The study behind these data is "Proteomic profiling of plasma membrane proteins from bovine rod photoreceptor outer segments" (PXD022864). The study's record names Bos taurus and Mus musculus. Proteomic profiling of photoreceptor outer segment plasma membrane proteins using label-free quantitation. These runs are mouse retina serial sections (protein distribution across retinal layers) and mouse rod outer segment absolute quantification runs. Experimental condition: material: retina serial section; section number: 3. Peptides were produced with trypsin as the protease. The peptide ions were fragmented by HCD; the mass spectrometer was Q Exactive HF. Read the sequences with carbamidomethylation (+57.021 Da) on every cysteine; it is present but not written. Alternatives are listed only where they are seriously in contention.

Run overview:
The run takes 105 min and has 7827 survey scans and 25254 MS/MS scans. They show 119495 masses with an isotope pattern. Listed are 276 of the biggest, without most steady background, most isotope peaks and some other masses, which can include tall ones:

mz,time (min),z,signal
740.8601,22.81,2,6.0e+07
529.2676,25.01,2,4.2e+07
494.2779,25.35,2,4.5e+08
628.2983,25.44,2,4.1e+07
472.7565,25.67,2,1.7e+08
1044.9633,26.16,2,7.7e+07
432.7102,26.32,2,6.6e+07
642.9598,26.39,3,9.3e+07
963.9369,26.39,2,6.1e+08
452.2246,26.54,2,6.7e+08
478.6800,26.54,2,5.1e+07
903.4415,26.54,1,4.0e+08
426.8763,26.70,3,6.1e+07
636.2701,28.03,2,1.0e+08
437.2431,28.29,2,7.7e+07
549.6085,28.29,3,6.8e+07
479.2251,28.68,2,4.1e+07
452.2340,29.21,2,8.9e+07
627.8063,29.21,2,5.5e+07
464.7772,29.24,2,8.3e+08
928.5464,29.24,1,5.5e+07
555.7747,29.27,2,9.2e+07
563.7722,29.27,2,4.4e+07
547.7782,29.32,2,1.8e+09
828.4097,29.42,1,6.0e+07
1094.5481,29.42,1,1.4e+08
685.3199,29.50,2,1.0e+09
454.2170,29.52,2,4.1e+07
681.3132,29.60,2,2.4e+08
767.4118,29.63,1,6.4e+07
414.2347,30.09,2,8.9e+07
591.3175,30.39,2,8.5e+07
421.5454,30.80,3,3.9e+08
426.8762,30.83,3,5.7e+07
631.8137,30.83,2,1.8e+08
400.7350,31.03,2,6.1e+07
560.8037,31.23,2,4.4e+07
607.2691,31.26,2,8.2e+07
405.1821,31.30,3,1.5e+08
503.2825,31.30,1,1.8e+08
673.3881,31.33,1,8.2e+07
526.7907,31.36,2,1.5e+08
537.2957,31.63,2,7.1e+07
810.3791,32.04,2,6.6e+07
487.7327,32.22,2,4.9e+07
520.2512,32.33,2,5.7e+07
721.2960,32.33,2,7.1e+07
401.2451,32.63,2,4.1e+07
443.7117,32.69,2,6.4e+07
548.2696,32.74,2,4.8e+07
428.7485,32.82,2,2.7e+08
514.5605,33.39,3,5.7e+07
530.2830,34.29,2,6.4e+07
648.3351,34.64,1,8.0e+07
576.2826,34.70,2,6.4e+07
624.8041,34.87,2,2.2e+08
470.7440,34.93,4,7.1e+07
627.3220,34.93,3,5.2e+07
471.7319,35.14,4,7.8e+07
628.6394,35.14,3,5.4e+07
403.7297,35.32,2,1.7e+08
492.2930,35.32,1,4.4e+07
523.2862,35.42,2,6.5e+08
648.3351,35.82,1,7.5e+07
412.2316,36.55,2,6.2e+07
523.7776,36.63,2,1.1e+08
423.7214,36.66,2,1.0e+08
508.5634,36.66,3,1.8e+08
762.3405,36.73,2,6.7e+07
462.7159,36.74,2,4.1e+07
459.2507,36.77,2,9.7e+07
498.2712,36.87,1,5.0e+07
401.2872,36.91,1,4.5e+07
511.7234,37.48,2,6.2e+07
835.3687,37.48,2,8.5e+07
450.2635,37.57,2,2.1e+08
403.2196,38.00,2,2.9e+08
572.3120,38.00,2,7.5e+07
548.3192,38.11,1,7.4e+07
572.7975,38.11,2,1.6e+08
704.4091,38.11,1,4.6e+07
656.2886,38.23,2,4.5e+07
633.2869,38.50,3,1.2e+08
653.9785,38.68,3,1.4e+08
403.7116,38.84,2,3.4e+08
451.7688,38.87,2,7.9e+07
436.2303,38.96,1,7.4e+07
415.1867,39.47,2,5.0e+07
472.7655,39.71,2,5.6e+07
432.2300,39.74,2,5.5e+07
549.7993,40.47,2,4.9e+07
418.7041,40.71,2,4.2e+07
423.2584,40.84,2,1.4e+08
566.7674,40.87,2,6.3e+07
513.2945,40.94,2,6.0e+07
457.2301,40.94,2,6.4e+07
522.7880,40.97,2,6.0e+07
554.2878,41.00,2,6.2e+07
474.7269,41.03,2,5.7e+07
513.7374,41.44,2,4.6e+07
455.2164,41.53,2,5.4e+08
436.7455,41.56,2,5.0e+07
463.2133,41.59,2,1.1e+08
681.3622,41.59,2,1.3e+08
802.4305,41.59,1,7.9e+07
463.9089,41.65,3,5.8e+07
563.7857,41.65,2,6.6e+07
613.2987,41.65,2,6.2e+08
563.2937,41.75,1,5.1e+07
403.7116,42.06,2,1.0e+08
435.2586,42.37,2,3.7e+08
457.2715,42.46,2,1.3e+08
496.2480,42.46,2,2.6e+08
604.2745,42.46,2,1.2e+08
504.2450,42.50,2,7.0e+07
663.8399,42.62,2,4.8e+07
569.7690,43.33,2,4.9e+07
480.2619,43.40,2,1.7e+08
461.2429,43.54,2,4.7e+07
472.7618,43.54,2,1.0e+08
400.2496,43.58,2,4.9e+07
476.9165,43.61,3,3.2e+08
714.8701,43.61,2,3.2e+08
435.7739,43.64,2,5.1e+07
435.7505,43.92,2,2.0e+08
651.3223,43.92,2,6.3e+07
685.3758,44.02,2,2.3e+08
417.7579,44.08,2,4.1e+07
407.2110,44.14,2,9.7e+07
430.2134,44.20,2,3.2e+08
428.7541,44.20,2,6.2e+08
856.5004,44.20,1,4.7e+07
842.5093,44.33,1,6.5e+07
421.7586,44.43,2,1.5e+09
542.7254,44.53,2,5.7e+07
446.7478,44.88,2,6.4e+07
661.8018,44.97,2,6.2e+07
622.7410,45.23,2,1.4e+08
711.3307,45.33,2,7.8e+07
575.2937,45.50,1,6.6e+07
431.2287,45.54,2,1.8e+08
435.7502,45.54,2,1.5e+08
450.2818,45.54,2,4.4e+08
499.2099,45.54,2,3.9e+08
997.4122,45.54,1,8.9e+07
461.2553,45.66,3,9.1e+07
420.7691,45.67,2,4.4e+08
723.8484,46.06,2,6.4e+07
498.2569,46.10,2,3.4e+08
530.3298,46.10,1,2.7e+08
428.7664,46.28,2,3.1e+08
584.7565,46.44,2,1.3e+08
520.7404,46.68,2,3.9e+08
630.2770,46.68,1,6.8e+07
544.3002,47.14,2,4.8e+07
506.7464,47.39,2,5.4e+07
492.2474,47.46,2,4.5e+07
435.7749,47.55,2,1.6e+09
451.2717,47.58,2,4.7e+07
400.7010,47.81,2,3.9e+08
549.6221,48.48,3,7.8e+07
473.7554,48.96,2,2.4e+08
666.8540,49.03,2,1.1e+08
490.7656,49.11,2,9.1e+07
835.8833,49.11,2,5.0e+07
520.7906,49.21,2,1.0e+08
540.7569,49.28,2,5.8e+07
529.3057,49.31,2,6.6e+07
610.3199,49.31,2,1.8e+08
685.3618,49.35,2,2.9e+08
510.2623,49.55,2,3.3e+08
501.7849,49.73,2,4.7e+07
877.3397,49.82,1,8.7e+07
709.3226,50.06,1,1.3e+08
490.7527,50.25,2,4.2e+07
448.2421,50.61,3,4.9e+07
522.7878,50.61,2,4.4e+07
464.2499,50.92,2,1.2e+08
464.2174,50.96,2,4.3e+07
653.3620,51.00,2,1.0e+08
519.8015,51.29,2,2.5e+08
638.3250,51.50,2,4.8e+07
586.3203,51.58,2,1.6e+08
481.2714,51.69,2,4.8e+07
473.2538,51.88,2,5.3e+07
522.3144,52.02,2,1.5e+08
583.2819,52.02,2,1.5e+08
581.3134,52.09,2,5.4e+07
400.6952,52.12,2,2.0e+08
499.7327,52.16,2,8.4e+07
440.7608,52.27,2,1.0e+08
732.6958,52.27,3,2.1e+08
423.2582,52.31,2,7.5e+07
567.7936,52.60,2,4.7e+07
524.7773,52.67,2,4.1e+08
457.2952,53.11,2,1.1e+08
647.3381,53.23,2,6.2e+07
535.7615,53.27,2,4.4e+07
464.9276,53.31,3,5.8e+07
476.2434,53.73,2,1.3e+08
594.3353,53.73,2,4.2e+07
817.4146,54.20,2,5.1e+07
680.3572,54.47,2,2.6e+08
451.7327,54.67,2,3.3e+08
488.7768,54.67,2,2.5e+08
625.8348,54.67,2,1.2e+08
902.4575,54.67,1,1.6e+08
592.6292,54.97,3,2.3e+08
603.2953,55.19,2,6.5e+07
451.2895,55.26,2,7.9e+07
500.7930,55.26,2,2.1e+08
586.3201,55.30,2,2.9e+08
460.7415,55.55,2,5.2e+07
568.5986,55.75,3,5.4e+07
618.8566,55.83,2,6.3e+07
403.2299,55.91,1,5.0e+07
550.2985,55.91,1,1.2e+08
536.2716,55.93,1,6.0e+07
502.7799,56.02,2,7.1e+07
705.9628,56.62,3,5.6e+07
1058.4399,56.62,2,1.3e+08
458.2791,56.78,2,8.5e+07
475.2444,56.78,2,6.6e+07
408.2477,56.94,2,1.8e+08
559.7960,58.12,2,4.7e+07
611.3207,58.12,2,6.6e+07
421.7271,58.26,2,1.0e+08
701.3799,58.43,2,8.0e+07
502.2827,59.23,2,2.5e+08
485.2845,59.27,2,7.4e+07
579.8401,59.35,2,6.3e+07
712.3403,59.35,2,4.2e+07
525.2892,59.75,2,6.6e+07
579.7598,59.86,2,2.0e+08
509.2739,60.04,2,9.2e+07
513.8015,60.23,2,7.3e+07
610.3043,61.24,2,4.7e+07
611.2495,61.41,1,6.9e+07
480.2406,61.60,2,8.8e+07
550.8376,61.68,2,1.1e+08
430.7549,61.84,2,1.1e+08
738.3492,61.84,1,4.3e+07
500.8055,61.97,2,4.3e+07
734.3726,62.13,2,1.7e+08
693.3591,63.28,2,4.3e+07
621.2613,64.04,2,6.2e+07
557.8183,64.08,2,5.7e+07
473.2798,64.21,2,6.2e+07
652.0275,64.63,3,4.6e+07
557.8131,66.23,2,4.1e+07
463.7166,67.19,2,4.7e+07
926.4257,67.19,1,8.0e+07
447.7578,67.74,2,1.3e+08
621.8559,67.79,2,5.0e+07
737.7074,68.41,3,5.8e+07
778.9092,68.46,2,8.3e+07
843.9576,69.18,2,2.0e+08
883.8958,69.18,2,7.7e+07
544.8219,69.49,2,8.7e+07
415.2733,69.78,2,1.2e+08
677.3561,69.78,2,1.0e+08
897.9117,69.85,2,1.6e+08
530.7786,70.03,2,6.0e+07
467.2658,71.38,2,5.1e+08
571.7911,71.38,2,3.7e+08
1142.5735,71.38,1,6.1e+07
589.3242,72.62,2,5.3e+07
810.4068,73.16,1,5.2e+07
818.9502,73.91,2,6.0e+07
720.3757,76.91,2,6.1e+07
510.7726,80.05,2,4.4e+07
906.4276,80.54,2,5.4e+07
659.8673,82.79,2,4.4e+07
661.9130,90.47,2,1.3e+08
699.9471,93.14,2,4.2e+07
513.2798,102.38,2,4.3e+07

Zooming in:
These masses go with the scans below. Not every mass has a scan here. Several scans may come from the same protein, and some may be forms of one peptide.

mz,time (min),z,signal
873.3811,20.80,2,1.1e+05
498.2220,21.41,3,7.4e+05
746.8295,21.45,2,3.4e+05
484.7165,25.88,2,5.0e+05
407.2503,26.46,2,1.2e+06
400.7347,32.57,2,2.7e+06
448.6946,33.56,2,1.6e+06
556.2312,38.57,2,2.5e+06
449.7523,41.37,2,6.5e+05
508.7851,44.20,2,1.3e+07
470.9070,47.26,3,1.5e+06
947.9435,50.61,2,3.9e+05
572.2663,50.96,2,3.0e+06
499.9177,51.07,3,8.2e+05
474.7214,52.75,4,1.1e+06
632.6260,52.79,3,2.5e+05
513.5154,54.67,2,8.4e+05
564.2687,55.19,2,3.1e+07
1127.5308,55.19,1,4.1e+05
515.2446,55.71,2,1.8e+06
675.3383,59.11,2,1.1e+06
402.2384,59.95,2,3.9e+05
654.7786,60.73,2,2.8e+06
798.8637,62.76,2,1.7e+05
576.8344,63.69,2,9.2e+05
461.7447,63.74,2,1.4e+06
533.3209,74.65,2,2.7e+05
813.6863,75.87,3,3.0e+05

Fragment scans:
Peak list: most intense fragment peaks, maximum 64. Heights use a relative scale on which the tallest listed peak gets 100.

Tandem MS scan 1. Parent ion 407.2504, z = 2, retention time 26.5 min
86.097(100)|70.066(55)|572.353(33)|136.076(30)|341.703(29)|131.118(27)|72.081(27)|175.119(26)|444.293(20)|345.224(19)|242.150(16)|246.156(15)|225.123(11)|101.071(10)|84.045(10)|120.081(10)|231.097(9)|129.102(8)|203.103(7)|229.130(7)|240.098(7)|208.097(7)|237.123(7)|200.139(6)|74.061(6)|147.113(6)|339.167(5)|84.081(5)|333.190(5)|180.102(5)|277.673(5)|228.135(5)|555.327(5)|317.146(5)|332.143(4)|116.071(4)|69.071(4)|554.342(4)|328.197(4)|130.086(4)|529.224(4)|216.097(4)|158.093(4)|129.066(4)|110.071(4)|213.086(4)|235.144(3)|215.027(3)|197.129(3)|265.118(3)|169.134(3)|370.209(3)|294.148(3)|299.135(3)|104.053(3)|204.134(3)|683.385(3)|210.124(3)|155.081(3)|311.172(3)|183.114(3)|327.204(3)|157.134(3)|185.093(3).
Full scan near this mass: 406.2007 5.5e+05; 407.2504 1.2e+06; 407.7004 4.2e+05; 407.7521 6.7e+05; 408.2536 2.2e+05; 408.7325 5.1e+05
Fragment matches:
175.119	y1
246.156	y2
345.224	y3
444.293	y4
572.353	y5
242.150	b2
370.209	b3
158.093	y1-NH3
229.130	y2-NH3
328.197	y3-NH3
555.327	y5-NH3
683.385	y6-NH3
225.123	b2-NH3
200.139	internal QV-CO
228.135	internal QV
327.204	internal QVV
72.081	immonium V
84.045	immonium Q-NH3
86.097	immonium L/I
101.071	immonium Q
Assignment: LQQVVAR, 50% / IQQVVAR, 50%
Mass alone cannot separate the I and L versions.

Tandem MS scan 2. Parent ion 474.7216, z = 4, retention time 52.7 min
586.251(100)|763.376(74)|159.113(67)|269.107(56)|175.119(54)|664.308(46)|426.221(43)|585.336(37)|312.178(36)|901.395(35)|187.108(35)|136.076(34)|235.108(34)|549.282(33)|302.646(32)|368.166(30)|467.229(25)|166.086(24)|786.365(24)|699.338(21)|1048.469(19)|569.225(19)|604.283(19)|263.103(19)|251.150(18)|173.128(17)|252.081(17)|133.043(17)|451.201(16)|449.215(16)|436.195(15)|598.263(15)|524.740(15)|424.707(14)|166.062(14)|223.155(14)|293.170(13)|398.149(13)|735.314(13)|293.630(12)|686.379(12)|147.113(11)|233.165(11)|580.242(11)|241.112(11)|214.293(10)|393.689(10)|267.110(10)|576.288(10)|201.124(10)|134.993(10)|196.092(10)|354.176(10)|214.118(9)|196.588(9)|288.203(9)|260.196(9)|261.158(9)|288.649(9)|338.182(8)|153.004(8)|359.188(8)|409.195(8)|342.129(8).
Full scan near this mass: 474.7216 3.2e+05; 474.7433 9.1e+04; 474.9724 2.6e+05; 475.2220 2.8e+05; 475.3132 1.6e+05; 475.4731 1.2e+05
Fragment matches:
175.119	y1
312.178	y2
426.221	y3
586.251	y4
293.630	y4^2
196.092	y4^3
699.338	y5
786.365	y6
393.689	y6^2
901.395	y7
451.201	y7^2
1048.469	y8
524.740	y8^2
269.107	b2
398.149	b3
598.263	b5
368.166	b6^2
424.707	b7^2
409.195	y3-NH3
569.225	y4-NH3
241.112	a2
173.128	internal SL-CO
201.124	internal SL
223.155	internal LH-CO
233.165	internal LF-CO
235.108	internal FN(+0.98)-CO
251.150	internal LH
261.158	internal LF
263.103	internal FN(+0.98)
267.110	internal HE
338.182	internal SLH
467.229	internal HESL
133.043	immonium C(cam)
Assignment: MHESLHLFN(+0.98)SICNHR, 99%

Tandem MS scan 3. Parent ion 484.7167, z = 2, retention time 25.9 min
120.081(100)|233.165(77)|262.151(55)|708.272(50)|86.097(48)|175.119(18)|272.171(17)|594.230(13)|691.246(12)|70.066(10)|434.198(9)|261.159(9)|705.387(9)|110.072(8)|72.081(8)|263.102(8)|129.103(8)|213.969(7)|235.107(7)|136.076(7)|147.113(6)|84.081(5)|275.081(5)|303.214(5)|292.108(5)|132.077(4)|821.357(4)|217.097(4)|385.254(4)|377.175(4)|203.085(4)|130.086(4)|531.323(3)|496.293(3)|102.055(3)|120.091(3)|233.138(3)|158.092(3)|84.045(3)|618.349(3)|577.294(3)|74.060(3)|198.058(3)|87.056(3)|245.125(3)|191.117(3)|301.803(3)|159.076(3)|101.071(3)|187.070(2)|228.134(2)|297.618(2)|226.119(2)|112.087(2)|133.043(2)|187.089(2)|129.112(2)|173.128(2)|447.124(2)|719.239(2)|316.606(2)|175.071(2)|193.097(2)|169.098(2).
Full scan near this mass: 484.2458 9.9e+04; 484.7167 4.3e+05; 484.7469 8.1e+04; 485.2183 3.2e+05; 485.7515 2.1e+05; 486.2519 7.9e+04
Fragment matches:
175.119	y1
262.151	y2
377.175	y3
434.198	y4
594.230	y5
297.618	y5^2
708.272	y6
821.357	y7
261.159	b2
158.092	y1-NH3
245.125	y2-NH3
691.246	y6-NH3
233.165	a2
228.134	internal IN
275.081	internal NC
86.097	immonium L/I
87.056	immonium N
112.087	immonium R-NH3
120.081	immonium F
129.112	immonium R
133.043	immonium C(cam)
Assignment: FINCGDSR, 99%

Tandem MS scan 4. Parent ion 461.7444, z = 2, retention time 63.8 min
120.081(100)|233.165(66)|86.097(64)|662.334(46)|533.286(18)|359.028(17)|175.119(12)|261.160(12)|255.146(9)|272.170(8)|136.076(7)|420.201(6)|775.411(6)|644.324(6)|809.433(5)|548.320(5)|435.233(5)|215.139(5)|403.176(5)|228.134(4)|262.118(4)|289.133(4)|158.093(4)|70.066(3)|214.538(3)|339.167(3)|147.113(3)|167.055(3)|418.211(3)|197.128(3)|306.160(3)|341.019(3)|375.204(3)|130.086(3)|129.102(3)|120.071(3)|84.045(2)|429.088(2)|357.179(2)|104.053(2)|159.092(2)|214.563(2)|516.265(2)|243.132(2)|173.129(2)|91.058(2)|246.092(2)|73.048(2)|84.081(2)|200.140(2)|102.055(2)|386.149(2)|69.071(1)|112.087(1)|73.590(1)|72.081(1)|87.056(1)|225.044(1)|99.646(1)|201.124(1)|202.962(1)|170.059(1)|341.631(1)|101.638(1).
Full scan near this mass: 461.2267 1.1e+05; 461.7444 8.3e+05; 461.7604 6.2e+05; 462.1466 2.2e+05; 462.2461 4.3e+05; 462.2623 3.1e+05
Fragment matches:
175.119	y1
306.160	y2
420.201	y3
533.286	y4
662.334	y5
775.411	y6
261.160	b2
158.093	y1-NH3
289.133	y2-NH3
403.176	y3-NH3
516.265	y4-NH3
644.324	y5-H2O
233.165	a2
200.140	internal LN-CO
215.139	internal LE-CO
228.134	internal LN
243.132	internal LE
246.092	internal NM
339.167	internal ELN-H2O
357.179	internal ELN
84.045	immonium E-H2O
86.097	immonium L/I
87.056	immonium N
102.055	immonium E
104.053	immonium M
112.087	immonium R-NH3
120.081	immonium F
Assignment: FLELNMR, 99%

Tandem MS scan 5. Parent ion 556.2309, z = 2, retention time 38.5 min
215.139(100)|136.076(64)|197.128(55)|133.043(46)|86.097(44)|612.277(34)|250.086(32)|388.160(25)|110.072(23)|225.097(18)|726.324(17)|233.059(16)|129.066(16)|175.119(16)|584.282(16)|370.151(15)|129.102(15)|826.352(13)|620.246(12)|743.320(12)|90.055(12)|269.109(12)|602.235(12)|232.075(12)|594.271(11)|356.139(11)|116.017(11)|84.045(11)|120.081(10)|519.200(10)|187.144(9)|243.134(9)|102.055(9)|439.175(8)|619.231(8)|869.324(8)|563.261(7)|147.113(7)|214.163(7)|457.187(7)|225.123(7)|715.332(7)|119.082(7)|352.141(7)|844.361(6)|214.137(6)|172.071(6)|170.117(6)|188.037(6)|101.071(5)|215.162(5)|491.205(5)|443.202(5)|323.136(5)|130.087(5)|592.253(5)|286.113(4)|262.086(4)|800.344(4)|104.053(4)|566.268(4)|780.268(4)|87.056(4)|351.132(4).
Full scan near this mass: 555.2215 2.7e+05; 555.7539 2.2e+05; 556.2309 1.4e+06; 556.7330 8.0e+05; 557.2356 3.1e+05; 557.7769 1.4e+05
Fragment matches:
90.055	y1
250.086	y2
351.132	y3
619.231	y5
869.324	y7
243.134	b2
232.075	y2-H2O
225.123	b2-H2O
612.277	b5-H2O
743.320	b6-H2O
844.361	b7-H2O
102.055	a1
215.139	a2
225.097	internal SH
262.086	internal TC
352.141	internal HMT-H2O
356.139	internal SHM
370.151	internal HMT
388.160	internal YSH
457.187	internal SHMT
519.200	internal YSHM
84.045	immonium E-H2O
86.097	immonium L/I
104.053	immonium M
110.072	immonium H
133.043	immonium C(cam)
136.076	immonium Y
Assignment: EIYSHMTCA, 99%

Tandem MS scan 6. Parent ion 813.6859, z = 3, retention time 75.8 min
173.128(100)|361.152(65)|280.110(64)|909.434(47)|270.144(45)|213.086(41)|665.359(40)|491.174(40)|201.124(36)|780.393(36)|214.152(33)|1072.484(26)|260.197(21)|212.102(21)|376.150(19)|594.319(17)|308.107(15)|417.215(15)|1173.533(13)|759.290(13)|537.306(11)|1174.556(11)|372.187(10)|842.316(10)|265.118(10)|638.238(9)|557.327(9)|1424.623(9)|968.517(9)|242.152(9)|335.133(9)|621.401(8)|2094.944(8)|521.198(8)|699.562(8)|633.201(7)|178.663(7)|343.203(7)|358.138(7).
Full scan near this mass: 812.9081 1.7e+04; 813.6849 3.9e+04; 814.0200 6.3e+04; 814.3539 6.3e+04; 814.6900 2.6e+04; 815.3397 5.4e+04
Fragment matches:
260.197	y2
537.306	y4
594.319	y5
665.359	y6
780.393	y7
909.434	y8
1072.484	y9
1173.533	y10
201.124	b2
361.152	b3
1424.623	y13-NH3
173.128	a2
212.102	internal PN
213.086	internal PD
265.118	internal TY
280.110	internal CF-CO
308.107	internal CF
335.133	internal GNY
376.150	internal PDY
491.174	internal PDYD
Assignment: SICFPDYDGPNTYEDAGNYIK, 99%

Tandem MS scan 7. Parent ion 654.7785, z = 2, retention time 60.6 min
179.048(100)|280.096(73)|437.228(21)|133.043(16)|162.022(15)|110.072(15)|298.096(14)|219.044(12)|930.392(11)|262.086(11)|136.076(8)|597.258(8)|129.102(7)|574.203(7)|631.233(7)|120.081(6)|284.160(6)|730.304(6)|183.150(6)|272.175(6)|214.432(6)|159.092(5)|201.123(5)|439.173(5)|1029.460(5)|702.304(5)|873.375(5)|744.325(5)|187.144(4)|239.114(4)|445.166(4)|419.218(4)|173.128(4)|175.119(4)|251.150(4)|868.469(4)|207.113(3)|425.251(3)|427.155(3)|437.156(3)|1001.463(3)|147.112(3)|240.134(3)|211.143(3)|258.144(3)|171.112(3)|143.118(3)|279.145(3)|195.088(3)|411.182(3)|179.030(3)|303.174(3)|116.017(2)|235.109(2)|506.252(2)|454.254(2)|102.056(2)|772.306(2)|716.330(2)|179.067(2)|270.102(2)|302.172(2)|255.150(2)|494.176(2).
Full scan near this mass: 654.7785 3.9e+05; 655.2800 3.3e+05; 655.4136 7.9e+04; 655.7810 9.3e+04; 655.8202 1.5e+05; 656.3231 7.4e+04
Fragment matches:
179.048	y1
280.096	y2
437.228	b3
597.258	b4
744.325	b5
873.375	b6
930.392	b7
1029.460	b8
262.086	y2-H2O
419.218	b3-H2O
272.175	a2
716.330	a5
1001.463	a8
173.128	internal VT-CO
201.123	internal VT
240.134	internal GVT-H2O
251.150	internal IH
258.144	internal GVT
270.102	internal HC-CO
298.096	internal HC
411.182	internal IHC
445.166	internal HCF
574.203	internal HCFE
102.056	immonium E
110.072	immonium H
120.081	immonium F
133.043	immonium C(cam)
159.092	immonium W
Assignment: WIHCFEGVTC, 99%

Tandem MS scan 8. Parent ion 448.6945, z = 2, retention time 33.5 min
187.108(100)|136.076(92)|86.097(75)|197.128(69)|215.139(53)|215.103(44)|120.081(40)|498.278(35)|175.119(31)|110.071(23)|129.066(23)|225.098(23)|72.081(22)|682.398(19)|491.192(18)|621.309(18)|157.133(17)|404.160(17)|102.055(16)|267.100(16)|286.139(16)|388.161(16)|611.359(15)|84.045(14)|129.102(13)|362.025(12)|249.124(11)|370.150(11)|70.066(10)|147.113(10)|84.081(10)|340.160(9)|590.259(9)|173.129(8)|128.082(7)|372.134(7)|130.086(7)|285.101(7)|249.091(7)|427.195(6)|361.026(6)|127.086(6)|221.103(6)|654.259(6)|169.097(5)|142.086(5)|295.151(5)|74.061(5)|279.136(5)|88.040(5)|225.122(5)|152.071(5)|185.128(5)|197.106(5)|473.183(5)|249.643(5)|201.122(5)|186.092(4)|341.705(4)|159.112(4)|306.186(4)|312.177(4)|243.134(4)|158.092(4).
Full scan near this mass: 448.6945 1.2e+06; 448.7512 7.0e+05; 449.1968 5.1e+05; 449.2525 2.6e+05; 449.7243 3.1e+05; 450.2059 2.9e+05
Against scan 5, this peptide measures about 215.07 Da lighter. Recurring here: that scan's b2. Shifted by that mass: that scan's y5 to 404.160 (y3 here), y7 to 654.259 (y5 here).
Fragment matches:
267.100	y2
404.160	y3
491.192	y4
654.259	y5
243.134	b2
249.091	y2-H2O
340.160	y3-CH4SO
427.195	y4-CH4SO
473.183	y4-H2O
590.259	y5-CH4SO
225.122	b2-H2O
102.055	a1
215.139	a2
370.150	internal YSH-H2O
372.134	internal SHM(+15.99)
388.161	internal YSH
74.061	immonium T
84.045	immonium E-H2O
86.097	immonium L/I
110.071	immonium H
136.076	immonium Y
Assignment: EIYSHM(+15.99)T, 65%

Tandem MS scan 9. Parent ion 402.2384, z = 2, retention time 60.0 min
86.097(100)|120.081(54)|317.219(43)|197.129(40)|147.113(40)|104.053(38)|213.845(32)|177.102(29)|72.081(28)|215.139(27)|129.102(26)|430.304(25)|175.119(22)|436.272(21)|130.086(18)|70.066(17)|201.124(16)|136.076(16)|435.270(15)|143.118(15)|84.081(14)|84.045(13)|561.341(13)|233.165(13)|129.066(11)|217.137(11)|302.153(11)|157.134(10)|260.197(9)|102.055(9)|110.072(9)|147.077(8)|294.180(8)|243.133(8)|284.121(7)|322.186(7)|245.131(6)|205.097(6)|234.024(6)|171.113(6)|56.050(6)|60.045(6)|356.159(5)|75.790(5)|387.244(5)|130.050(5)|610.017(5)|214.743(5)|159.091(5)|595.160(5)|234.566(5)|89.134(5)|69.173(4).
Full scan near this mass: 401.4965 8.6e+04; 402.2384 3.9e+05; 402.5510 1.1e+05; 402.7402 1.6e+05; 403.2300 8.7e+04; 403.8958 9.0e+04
Fragment matches:
147.113	y1
260.197	y2
317.219	y3
430.304	y4
561.341	y5
243.133	b2
129.102	y1-H2O
130.086	y1-NH3
356.159	b3-H2O
102.055	a1
215.139	a2
302.153	internal MLG
84.045	immonium E-H2O
84.081	immonium K-NH3
86.097	immonium L/I
104.053	immonium M
Assignment: EIMLGLK, 98%

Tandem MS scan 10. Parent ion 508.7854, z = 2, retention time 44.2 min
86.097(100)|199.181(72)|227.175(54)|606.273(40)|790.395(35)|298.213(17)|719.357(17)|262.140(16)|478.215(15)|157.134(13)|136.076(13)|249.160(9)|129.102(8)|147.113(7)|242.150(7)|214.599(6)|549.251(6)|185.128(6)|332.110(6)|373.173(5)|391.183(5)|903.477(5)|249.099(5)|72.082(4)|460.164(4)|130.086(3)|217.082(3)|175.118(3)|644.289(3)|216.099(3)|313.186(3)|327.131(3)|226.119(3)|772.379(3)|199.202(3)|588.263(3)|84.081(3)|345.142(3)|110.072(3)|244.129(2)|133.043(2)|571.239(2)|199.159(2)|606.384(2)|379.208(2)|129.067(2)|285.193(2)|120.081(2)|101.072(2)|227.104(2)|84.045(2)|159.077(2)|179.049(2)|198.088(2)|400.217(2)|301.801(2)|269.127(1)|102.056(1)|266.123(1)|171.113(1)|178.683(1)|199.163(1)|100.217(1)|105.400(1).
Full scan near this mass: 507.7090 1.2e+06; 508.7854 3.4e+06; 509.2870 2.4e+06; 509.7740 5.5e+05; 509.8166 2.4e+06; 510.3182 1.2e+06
Fragment matches:
147.113	y1
262.140	y2
391.183	y3
478.215	y4
549.251	y5
606.273	y6
719.357	y7
790.395	y8
903.477	y9
227.175	b2
298.213	b3
129.102	y1-H2O
130.086	y1-NH3
244.129	y2-H2O
373.173	y3-H2O
266.123	y5-H2O^2
588.263	y6-H2O
772.379	y8-H2O
199.181	a2
101.072	internal GA-CO
129.067	internal GA
157.134	internal LA-CO
159.077	internal AS
171.113	internal IG
185.128	internal LA
198.088	internal GAS-H2O
216.099	internal GAS
217.082	internal SE
242.150	internal AIG
313.186	internal AIGA
332.110	internal SED
345.142	internal GASE
84.045	immonium E-H2O
84.081	immonium K-NH3
86.097	immonium L/I
102.056	immonium E
Assignment: ILAIGASEDK, 99%

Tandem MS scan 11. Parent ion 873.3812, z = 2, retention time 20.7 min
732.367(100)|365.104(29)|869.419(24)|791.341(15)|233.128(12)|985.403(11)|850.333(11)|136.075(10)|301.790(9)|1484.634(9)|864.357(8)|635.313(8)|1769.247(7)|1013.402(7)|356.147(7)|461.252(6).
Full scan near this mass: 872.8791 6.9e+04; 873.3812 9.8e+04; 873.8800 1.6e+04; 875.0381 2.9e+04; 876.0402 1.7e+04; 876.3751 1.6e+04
Fragment matches:
461.252	y4
635.313	y6
732.367	y7
869.419	y8
1484.634	y13
791.341	y14^2
1013.402	b8
233.128	a2
985.403	a8
864.357	parent-NH3^2
356.147	internal PEE
136.075	immonium Y
Assignment: YPEEDNQHPSSAQSR picked at isotope +1, 90%

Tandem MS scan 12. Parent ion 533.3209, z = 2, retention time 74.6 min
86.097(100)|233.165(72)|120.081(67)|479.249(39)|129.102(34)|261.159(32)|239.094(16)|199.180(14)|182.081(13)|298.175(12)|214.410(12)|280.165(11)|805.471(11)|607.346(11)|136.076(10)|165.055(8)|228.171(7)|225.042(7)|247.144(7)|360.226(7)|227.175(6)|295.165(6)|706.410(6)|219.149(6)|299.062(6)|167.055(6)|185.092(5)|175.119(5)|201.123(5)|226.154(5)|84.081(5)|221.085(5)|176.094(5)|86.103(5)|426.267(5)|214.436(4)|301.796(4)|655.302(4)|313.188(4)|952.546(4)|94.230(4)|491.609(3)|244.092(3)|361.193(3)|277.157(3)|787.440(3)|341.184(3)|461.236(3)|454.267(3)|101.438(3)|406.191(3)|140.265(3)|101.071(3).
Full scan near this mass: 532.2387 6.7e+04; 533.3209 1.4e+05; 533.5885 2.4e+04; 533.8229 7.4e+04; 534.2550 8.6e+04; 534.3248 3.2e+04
Fragment matches:
182.081	y1
295.165	y2
479.249	y4
607.346	y5
706.410	y6
805.471	y7
952.546	y8
261.159	b2
360.226	b3
461.236	y4-H2O
233.165	a2
185.092	internal PS
201.123	internal SL
219.149	internal FV-CO
226.154	internal KP
228.171	internal VK
247.144	internal FV
280.165	internal PSL-H2O
298.175	internal PSL
313.188	internal KPS
426.267	internal KPSL
84.081	immonium K-NH3
86.097	immonium L/I
120.081	immonium F
136.076	immonium Y
Assignment: LFVVKPSLY, 99%

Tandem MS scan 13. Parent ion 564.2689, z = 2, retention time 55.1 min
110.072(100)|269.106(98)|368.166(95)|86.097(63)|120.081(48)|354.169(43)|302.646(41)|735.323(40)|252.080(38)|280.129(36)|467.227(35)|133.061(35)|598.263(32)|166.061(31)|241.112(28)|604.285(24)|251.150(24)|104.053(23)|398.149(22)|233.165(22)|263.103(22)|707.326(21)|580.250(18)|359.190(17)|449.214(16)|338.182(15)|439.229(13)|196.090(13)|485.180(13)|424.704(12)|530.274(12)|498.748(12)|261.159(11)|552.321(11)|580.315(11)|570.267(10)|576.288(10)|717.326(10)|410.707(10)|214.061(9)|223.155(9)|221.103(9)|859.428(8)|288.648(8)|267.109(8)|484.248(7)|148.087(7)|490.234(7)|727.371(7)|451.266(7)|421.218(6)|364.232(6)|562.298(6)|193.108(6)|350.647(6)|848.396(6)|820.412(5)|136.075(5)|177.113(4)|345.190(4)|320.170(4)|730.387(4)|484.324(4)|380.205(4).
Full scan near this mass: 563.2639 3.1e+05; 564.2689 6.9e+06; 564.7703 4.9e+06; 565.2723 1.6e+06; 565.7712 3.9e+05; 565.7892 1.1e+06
Compared with scan 2, the neutral mass is about 768.33 Da lighter. Shared peaks include that scan's b2, b3, b5, b6^2 and b7^2. Moved by the same mass: scan 2's y7 to 133.061 (y1 here), y8 to 280.129 (y2 here).
Fragment matches:
133.061	y1
280.129	y2
530.274	y4
730.387	y6
859.428	y7
498.748	y8^2
269.106	b2
398.149	b3
485.180	b4
598.263	b5
735.323	b6
368.166	b6^2
424.704	b7^2
263.103	y2-NH3
421.218	y7-H2O^2
490.234	y8-NH3^2
580.250	b5-H2O
241.112	a2
570.267	a5
707.326	a6
223.155	internal LH-CO
233.165	internal LF-CO
251.150	internal LH
261.159	internal LF
267.109	internal HE
320.170	internal SLH-H2O
338.182	internal SLH
364.232	internal LHL
451.266	internal SLHL
467.227	internal HESL
86.097	immonium L/I
104.053	immonium M
110.072	immonium H
120.081	immonium F
Assignment: MHESLHLFN, 99%

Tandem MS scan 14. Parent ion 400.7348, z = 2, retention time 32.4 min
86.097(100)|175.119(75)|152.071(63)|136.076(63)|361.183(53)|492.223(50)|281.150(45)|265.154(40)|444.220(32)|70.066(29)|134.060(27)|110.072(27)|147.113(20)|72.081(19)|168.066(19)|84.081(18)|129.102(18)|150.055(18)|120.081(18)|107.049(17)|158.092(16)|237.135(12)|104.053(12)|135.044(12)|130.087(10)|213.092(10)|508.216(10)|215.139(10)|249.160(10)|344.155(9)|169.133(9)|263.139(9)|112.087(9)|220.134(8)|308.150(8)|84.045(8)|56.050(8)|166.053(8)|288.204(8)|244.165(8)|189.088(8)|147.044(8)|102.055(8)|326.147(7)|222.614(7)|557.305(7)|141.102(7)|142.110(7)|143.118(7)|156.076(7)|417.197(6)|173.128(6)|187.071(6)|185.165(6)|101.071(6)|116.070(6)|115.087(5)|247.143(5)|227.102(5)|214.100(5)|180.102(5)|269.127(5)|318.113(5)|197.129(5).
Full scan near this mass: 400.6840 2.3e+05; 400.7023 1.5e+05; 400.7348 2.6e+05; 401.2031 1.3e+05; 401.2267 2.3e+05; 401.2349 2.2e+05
Fragment matches:
147.113	y1
244.165	y2
444.220	b4
222.614	b4^2
557.305	b5
129.102	y1-H2O
130.087	y1-NH3
249.160	y5-H2O^2
269.127	b2-NH3
326.147	b3-NH3
214.100	b4-NH3^2
70.066	immonium P
84.045	immonium E-H2O
84.081	immonium K-NH3
86.097	immonium L/I
102.055	immonium E
112.087	immonium R-NH3
Assignment: REGTIPK, 60% / ERASLPK, 5%
The evidence is split between these peptides.

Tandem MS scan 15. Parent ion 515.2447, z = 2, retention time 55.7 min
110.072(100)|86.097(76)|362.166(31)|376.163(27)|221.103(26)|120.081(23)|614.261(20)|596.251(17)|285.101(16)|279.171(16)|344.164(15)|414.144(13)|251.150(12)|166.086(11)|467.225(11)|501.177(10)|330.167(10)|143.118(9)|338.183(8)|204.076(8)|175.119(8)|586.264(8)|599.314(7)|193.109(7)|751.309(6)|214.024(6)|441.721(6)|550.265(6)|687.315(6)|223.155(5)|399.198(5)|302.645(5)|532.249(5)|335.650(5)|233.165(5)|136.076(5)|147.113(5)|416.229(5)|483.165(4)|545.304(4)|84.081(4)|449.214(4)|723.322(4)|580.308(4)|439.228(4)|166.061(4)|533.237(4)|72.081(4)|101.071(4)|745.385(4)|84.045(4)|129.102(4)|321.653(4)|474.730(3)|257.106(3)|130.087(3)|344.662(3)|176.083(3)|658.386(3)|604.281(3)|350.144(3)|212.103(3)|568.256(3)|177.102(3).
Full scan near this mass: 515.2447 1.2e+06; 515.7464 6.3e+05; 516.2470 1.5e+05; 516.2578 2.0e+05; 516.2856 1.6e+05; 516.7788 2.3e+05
Fragment matches:
166.086	y1
279.171	y2
416.229	y3
745.385	y6
441.721	y7^2
285.101	b2
414.144	b3
501.177	b4
614.261	b5
751.309	b6
376.163	b6^2
221.103	b2-CH4SO
350.144	b3-CH4SO
483.165	b4-H2O
550.265	b5-CH4SO
596.251	b5-H2O
687.315	b6-CH4SO
257.106	a2
586.264	a5
723.322	a6
223.155	internal LH-CO
251.150	internal LH
330.167	internal ESL
338.183	internal SLH
467.225	internal HESL
84.045	immonium E-H2O
86.097	immonium L/I
110.072	immonium H
120.081	immonium F
Assignment: M(+15.99)HESLHLF, 98%

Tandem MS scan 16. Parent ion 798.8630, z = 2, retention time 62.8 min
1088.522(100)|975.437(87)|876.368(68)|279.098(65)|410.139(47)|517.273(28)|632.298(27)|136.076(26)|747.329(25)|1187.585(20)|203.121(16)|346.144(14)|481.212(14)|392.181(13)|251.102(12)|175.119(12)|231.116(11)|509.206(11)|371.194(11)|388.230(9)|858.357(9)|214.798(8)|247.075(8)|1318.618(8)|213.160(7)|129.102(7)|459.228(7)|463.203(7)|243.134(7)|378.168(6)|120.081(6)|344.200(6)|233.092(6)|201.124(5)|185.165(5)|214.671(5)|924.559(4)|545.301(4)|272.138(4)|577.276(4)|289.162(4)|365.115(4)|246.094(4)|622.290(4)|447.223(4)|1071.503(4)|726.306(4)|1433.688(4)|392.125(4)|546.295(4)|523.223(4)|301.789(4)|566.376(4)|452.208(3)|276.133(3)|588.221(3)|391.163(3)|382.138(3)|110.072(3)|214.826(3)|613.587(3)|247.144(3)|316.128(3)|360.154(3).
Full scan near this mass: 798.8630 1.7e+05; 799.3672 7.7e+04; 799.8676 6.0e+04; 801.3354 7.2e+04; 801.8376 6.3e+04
Fragment matches:
175.119	y1
289.162	y2
388.230	y3
517.273	y4
632.298	y5
747.329	y6
876.368	y7
975.437	y8
1088.522	y9
1187.585	y10
1318.618	y11
279.098	b2
410.139	b3
509.206	b4
622.290	b5
272.138	y2-NH3
858.357	y7-H2O
1071.503	y9-NH3
392.125	b3-H2O
251.102	a2
481.212	a4
185.165	internal VL-CO
203.121	internal MV-CO
213.160	internal VL
231.116	internal MV
247.075	internal DM
344.200	internal MVL
346.144	internal DMV
459.228	internal DMVL
136.076	immonium Y
Assignment: YDMVLVEDDEVNR, 99%

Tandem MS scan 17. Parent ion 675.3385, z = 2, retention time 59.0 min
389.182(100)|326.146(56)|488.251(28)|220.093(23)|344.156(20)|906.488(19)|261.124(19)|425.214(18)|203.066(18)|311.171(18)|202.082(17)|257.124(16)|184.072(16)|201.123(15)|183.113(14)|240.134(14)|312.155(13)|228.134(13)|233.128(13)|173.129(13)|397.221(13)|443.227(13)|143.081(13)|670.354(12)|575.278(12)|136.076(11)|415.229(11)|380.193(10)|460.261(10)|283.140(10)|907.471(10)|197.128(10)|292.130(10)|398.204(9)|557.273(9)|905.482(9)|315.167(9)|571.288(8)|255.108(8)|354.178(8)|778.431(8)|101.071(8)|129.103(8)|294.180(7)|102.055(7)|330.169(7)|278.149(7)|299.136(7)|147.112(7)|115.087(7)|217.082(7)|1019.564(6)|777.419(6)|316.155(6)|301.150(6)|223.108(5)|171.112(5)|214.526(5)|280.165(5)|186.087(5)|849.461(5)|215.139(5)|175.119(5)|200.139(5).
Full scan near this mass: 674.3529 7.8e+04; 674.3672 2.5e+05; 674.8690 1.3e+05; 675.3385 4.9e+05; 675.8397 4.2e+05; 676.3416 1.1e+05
Fragment matches: none
Assignment: no peptide assigned

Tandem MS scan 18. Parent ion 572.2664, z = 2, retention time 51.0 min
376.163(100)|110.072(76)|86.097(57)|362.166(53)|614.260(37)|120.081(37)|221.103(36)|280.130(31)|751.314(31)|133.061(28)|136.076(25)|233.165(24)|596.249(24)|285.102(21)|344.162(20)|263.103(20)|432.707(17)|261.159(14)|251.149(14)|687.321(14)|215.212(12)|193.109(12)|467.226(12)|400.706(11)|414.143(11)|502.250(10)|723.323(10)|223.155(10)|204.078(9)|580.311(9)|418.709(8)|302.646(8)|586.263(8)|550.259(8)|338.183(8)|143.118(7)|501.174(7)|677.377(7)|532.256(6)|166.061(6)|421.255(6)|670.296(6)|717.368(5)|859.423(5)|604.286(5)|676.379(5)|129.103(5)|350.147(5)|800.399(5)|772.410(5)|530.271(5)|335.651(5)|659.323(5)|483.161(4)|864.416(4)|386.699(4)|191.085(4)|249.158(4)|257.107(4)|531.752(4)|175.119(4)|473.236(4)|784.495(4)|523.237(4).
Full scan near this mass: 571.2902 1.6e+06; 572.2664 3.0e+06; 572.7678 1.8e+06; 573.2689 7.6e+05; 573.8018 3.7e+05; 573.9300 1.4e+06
Relative to scan 13, the neutral mass is about 15.99 Da heavier. Recurring here: scan 13's y1, y2, y4 and y7. Shifted by that mass: that scan's b2 to 285.102, b3 to 414.143, b4 to 501.174, b5 to 614.260, b6 to 751.314.
Fragment matches:
133.061	y1
280.130	y2
530.271	y4
859.423	y7
285.102	b2
414.143	b3
501.174	b4
614.260	b5
751.314	b6
376.163	b6^2
864.416	b7
432.707	b7^2
263.103	y2-NH3
221.103	b2-CH4SO
350.147	b3-CH4SO
483.161	b4-H2O
550.259	b5-CH4SO
596.249	b5-H2O
687.321	b6-CH4SO
800.399	b7-CH4SO
257.107	a2
586.263	a5
723.323	a6
223.155	internal LH-CO
233.165	internal LF-CO
251.149	internal LH
261.159	internal LF
338.183	internal SLH
467.226	internal HESL
86.097	immonium L/I
110.072	immonium H
120.081	immonium F
Assignment: M(+15.99)HESLHLFN, 95%

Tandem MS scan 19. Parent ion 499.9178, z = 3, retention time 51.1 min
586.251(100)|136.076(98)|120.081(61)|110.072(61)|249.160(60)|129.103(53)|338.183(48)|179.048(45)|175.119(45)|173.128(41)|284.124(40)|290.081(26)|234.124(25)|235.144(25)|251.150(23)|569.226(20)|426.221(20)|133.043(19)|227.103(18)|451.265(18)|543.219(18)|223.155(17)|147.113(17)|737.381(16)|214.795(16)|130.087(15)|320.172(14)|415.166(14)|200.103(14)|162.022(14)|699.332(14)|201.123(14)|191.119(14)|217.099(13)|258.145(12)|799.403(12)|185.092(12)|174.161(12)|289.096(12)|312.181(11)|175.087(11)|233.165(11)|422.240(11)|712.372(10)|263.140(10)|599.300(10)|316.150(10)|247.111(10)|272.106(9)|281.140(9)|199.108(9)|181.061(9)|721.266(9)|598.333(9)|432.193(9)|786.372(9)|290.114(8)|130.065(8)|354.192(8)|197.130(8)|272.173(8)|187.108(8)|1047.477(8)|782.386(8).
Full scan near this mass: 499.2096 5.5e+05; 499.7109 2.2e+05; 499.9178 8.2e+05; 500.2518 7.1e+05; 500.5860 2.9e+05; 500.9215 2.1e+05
Against scan 2, the neutral mass is about 398.13 Da lighter. Recurring here: that scan's y1, y2, y3, y4, y5 and y6.
Fragment matches:
175.119	y1
312.181	y2
426.221	y3
586.251	y4
699.332	y5
786.372	y6
1047.477	y8
201.123	b2
338.183	b3
451.265	b4
598.333	b5
712.372	b6
799.403	b7
569.226	y4-NH3
320.172	b3-H2O
782.386	b7-NH3
173.128	a2
110.072	immonium H
120.081	immonium F
133.043	immonium C(cam)
Assignment: SLHLFNSICNHR, 99%

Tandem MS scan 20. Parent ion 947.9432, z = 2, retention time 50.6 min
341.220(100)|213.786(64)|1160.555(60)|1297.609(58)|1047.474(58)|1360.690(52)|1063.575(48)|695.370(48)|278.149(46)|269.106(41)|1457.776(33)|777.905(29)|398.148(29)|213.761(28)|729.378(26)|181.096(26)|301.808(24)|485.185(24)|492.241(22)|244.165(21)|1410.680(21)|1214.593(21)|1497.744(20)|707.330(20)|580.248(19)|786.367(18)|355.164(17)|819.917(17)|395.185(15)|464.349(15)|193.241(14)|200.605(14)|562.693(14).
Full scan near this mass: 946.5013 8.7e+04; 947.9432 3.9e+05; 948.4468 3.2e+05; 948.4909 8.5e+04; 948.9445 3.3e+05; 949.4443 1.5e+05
Compared with scan 2, the neutral mass is about 0.99 Da lighter. Recurring here: that scan's b2, b3 and y6. Moved by the same mass: scan 2's y8 to 1047.474.
Fragment matches:
786.367	y6
1047.474	y8
1160.555	y9
1297.609	y10
1410.680	y11
1497.744	y12
269.106	b2
398.148	b3
485.185	b4
580.248	b5-H2O
Assignment: MHESLHLFNSICNHR, 99%

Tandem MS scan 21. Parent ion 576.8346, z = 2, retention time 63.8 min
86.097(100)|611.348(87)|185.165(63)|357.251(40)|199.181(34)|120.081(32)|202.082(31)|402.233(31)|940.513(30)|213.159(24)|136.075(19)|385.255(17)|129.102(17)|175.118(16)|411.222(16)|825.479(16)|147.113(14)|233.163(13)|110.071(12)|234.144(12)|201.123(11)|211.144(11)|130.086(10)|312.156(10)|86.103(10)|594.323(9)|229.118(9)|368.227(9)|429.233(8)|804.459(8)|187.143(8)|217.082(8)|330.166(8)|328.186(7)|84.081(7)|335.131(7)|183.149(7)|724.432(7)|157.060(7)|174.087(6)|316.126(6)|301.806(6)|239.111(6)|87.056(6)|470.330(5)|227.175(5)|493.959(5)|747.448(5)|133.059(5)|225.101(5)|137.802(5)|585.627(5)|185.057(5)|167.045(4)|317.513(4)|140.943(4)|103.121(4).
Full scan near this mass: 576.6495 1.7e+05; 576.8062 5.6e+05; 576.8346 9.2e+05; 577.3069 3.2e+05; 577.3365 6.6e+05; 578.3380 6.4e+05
Fragment matches:
175.118	y1
385.255	y3
611.348	y5
724.432	y6
825.479	y7
940.513	y8
213.159	b2
328.186	b3
429.233	b4
368.227	y3-NH3
594.323	y5-NH3
411.222	b4-H2O
185.165	a2
183.149	internal IP-CO
201.123	internal ID-CO
211.144	internal IP
217.082	internal DT
229.118	internal ID
312.156	internal IDT-H2O
330.166	internal IDT
86.097	immonium L/I
Assignment: VIDTIPEPLR, 99%

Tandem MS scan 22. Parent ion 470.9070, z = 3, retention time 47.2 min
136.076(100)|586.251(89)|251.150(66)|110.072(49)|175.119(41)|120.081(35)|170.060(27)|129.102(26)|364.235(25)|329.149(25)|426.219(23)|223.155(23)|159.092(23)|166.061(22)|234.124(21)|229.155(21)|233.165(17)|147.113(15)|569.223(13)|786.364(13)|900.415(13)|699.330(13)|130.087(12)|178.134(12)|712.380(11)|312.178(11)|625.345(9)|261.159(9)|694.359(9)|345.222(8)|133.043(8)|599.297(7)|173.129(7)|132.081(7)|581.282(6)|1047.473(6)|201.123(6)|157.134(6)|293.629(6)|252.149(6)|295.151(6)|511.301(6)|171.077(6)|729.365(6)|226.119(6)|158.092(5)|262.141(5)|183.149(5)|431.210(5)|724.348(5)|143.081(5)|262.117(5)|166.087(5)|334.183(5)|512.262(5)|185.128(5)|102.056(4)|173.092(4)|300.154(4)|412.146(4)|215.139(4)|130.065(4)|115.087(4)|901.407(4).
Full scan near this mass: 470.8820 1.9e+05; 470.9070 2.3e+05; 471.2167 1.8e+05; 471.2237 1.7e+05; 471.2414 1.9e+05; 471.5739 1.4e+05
Compared with scan 19, this peptide measures about 87.03 Da lighter. Recurring here: scan 19's y1, y2, y3, y4, y5, y6 and y8. Shifted by that mass: that scan's b3 to 251.150 (b2 here), b4 to 364.235 (b3 here), b5 to 511.301 (b4 here), b6 to 625.345 (b5 here), b7 to 712.380 (b6 here).
Fragment matches:
175.119	y1
312.178	y2
426.219	y3
586.251	y4
293.629	y4^2
699.330	y5
786.364	y6
900.415	y7
1047.473	y8
251.150	b2
364.235	b3
511.301	b4
625.345	b5
712.380	b6
158.092	y1-NH3
295.151	y2-NH3
569.223	y4-NH3
694.359	b6-H2O
223.155	a2
173.129	internal SI-CO
201.123	internal SI
233.165	internal LF-CO
234.124	internal FN-CO
261.159	internal LF
262.117	internal FN
512.262	internal HLFN
110.072	immonium H
120.081	immonium F
133.043	immonium C(cam)
Assignment: LHLFNSICNHR, 99%

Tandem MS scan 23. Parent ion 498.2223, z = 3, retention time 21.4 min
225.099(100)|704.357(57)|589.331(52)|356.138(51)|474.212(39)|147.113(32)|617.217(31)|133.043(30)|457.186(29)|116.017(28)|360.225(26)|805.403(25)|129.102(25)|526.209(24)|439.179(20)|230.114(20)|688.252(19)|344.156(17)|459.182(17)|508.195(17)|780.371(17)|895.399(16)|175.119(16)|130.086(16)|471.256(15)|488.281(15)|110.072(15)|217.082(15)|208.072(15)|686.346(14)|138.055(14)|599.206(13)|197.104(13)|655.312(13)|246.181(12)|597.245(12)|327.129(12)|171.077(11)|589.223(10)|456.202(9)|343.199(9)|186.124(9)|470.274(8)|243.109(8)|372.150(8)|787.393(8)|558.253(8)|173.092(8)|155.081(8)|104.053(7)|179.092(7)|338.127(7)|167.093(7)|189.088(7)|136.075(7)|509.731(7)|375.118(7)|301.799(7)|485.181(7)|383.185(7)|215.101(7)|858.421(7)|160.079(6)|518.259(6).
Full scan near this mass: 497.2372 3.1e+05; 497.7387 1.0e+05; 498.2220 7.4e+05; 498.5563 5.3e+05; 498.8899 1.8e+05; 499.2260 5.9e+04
Fragment matches:
147.113	y1
246.181	y2
360.225	y3
488.281	y4
589.331	y5
704.357	y6
805.403	y7
225.099	b2
356.138	b3
457.186	b4
617.217	b5
688.252	b6
129.102	y1-H2O
130.086	y1-NH3
343.199	y3-NH3
470.274	y4-H2O
471.256	y4-NH3
686.346	y6-H2O
787.393	y7-H2O
858.421	y8-H2O
509.731	y9-H2O^2
338.127	b3-H2O
439.179	b4-H2O
599.206	b5-H2O
197.104	a2
589.223	a5
155.081	internal AT-H2O
173.092	internal AT
189.088	internal TD-CO
217.082	internal TD
230.114	internal TQ
243.109	internal QN
344.156	internal TQN
459.182	internal DTQN
104.053	immonium M
110.072	immonium H
133.043	immonium C(cam)
Assignment: SHMTCATDTQNVK, 99%

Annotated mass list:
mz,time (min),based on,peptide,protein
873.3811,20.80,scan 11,YPEEDNQHPSSAQSR picked at isotope +1,Rab28
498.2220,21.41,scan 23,SHMTCATDTQNVK,Gnat1 (or a close relative)
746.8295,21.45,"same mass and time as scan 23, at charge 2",SHMTCATDTQNVK,Gnat1 (or a close relative)
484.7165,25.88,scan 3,FINCGDSR,Ppm1b (or a close relative)
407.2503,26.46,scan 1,LQQVVAR (I or L uncertain),Gfpt1 (or a close relative)
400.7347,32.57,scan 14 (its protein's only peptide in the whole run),REGTIPK (uncertain),"Igf2r, if the peptide is right (rests on one peptide)"
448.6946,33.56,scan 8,EIYSHM(+15.99)T (uncertain),"Gnat1 (or a close relative), if the peptide is right"
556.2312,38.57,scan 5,EIYSHMTCA,Gnat1 (or a close relative)
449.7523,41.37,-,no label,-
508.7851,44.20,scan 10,ILAIGASEDK,Dlat
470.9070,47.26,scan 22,LHLFNSICNHR,Gnat1
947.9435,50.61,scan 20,MHESLHLFNSICNHR,Gnat1
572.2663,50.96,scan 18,M(+15.99)HESLHLFN,Gnat1 (or a close relative)
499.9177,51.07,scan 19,SLHLFNSICNHR,Gnat1
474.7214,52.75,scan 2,MHESLHLFN(+0.98)SICNHR,Gnat1
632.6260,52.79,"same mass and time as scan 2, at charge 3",MHESLHLFN(+0.98)SICNHR,Gnat1
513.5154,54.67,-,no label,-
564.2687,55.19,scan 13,MHESLHLFN,Gnat1 (or a close relative)
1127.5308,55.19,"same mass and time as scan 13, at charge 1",MHESLHLFN,Gnat1 (or a close relative)
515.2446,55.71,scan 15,M(+15.99)HESLHLF,Gnat1 (or a close relative)
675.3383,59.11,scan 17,no label,-
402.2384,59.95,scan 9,EIMLGLK,Gfpt1
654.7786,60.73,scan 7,WIHCFEGVTC,Gnat1 (or a close relative)
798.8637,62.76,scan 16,YDMVLVEDDEVNR,Gnat1 (or a close relative)
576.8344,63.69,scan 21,VIDTIPEPLR,Lonp1
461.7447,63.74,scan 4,FLELNMR,Gnat1
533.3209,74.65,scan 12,LFVVKPSLY,Ndufb5
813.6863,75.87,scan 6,SICFPDYDGPNTYEDAGNYIK,Gnat1

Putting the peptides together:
- Scans 1 and 9: 2 peptides of Glutamine--fructose-6-phosphate aminotransferase [isomerizing] 1 (Gfpt1, P47856). These scans cover residues 521-527 and 622-628 of its 697 residues. 1 of the peptides could also come from a close relative.
- Scans 2, 4, 5, 6, 7, 13, 15, 16, 18, 19, 20, 22 and 23: 11 peptides of Guanine nucleotide-binding protein G(t) subunit alpha-1 (Gnat1, P20612). These scans cover residues 207-216, 226-253, 280-300, 303-309 and 314-329 of its 350 residues. 6 of the peptides could also come from a close relative. Scan 8 may belong here too.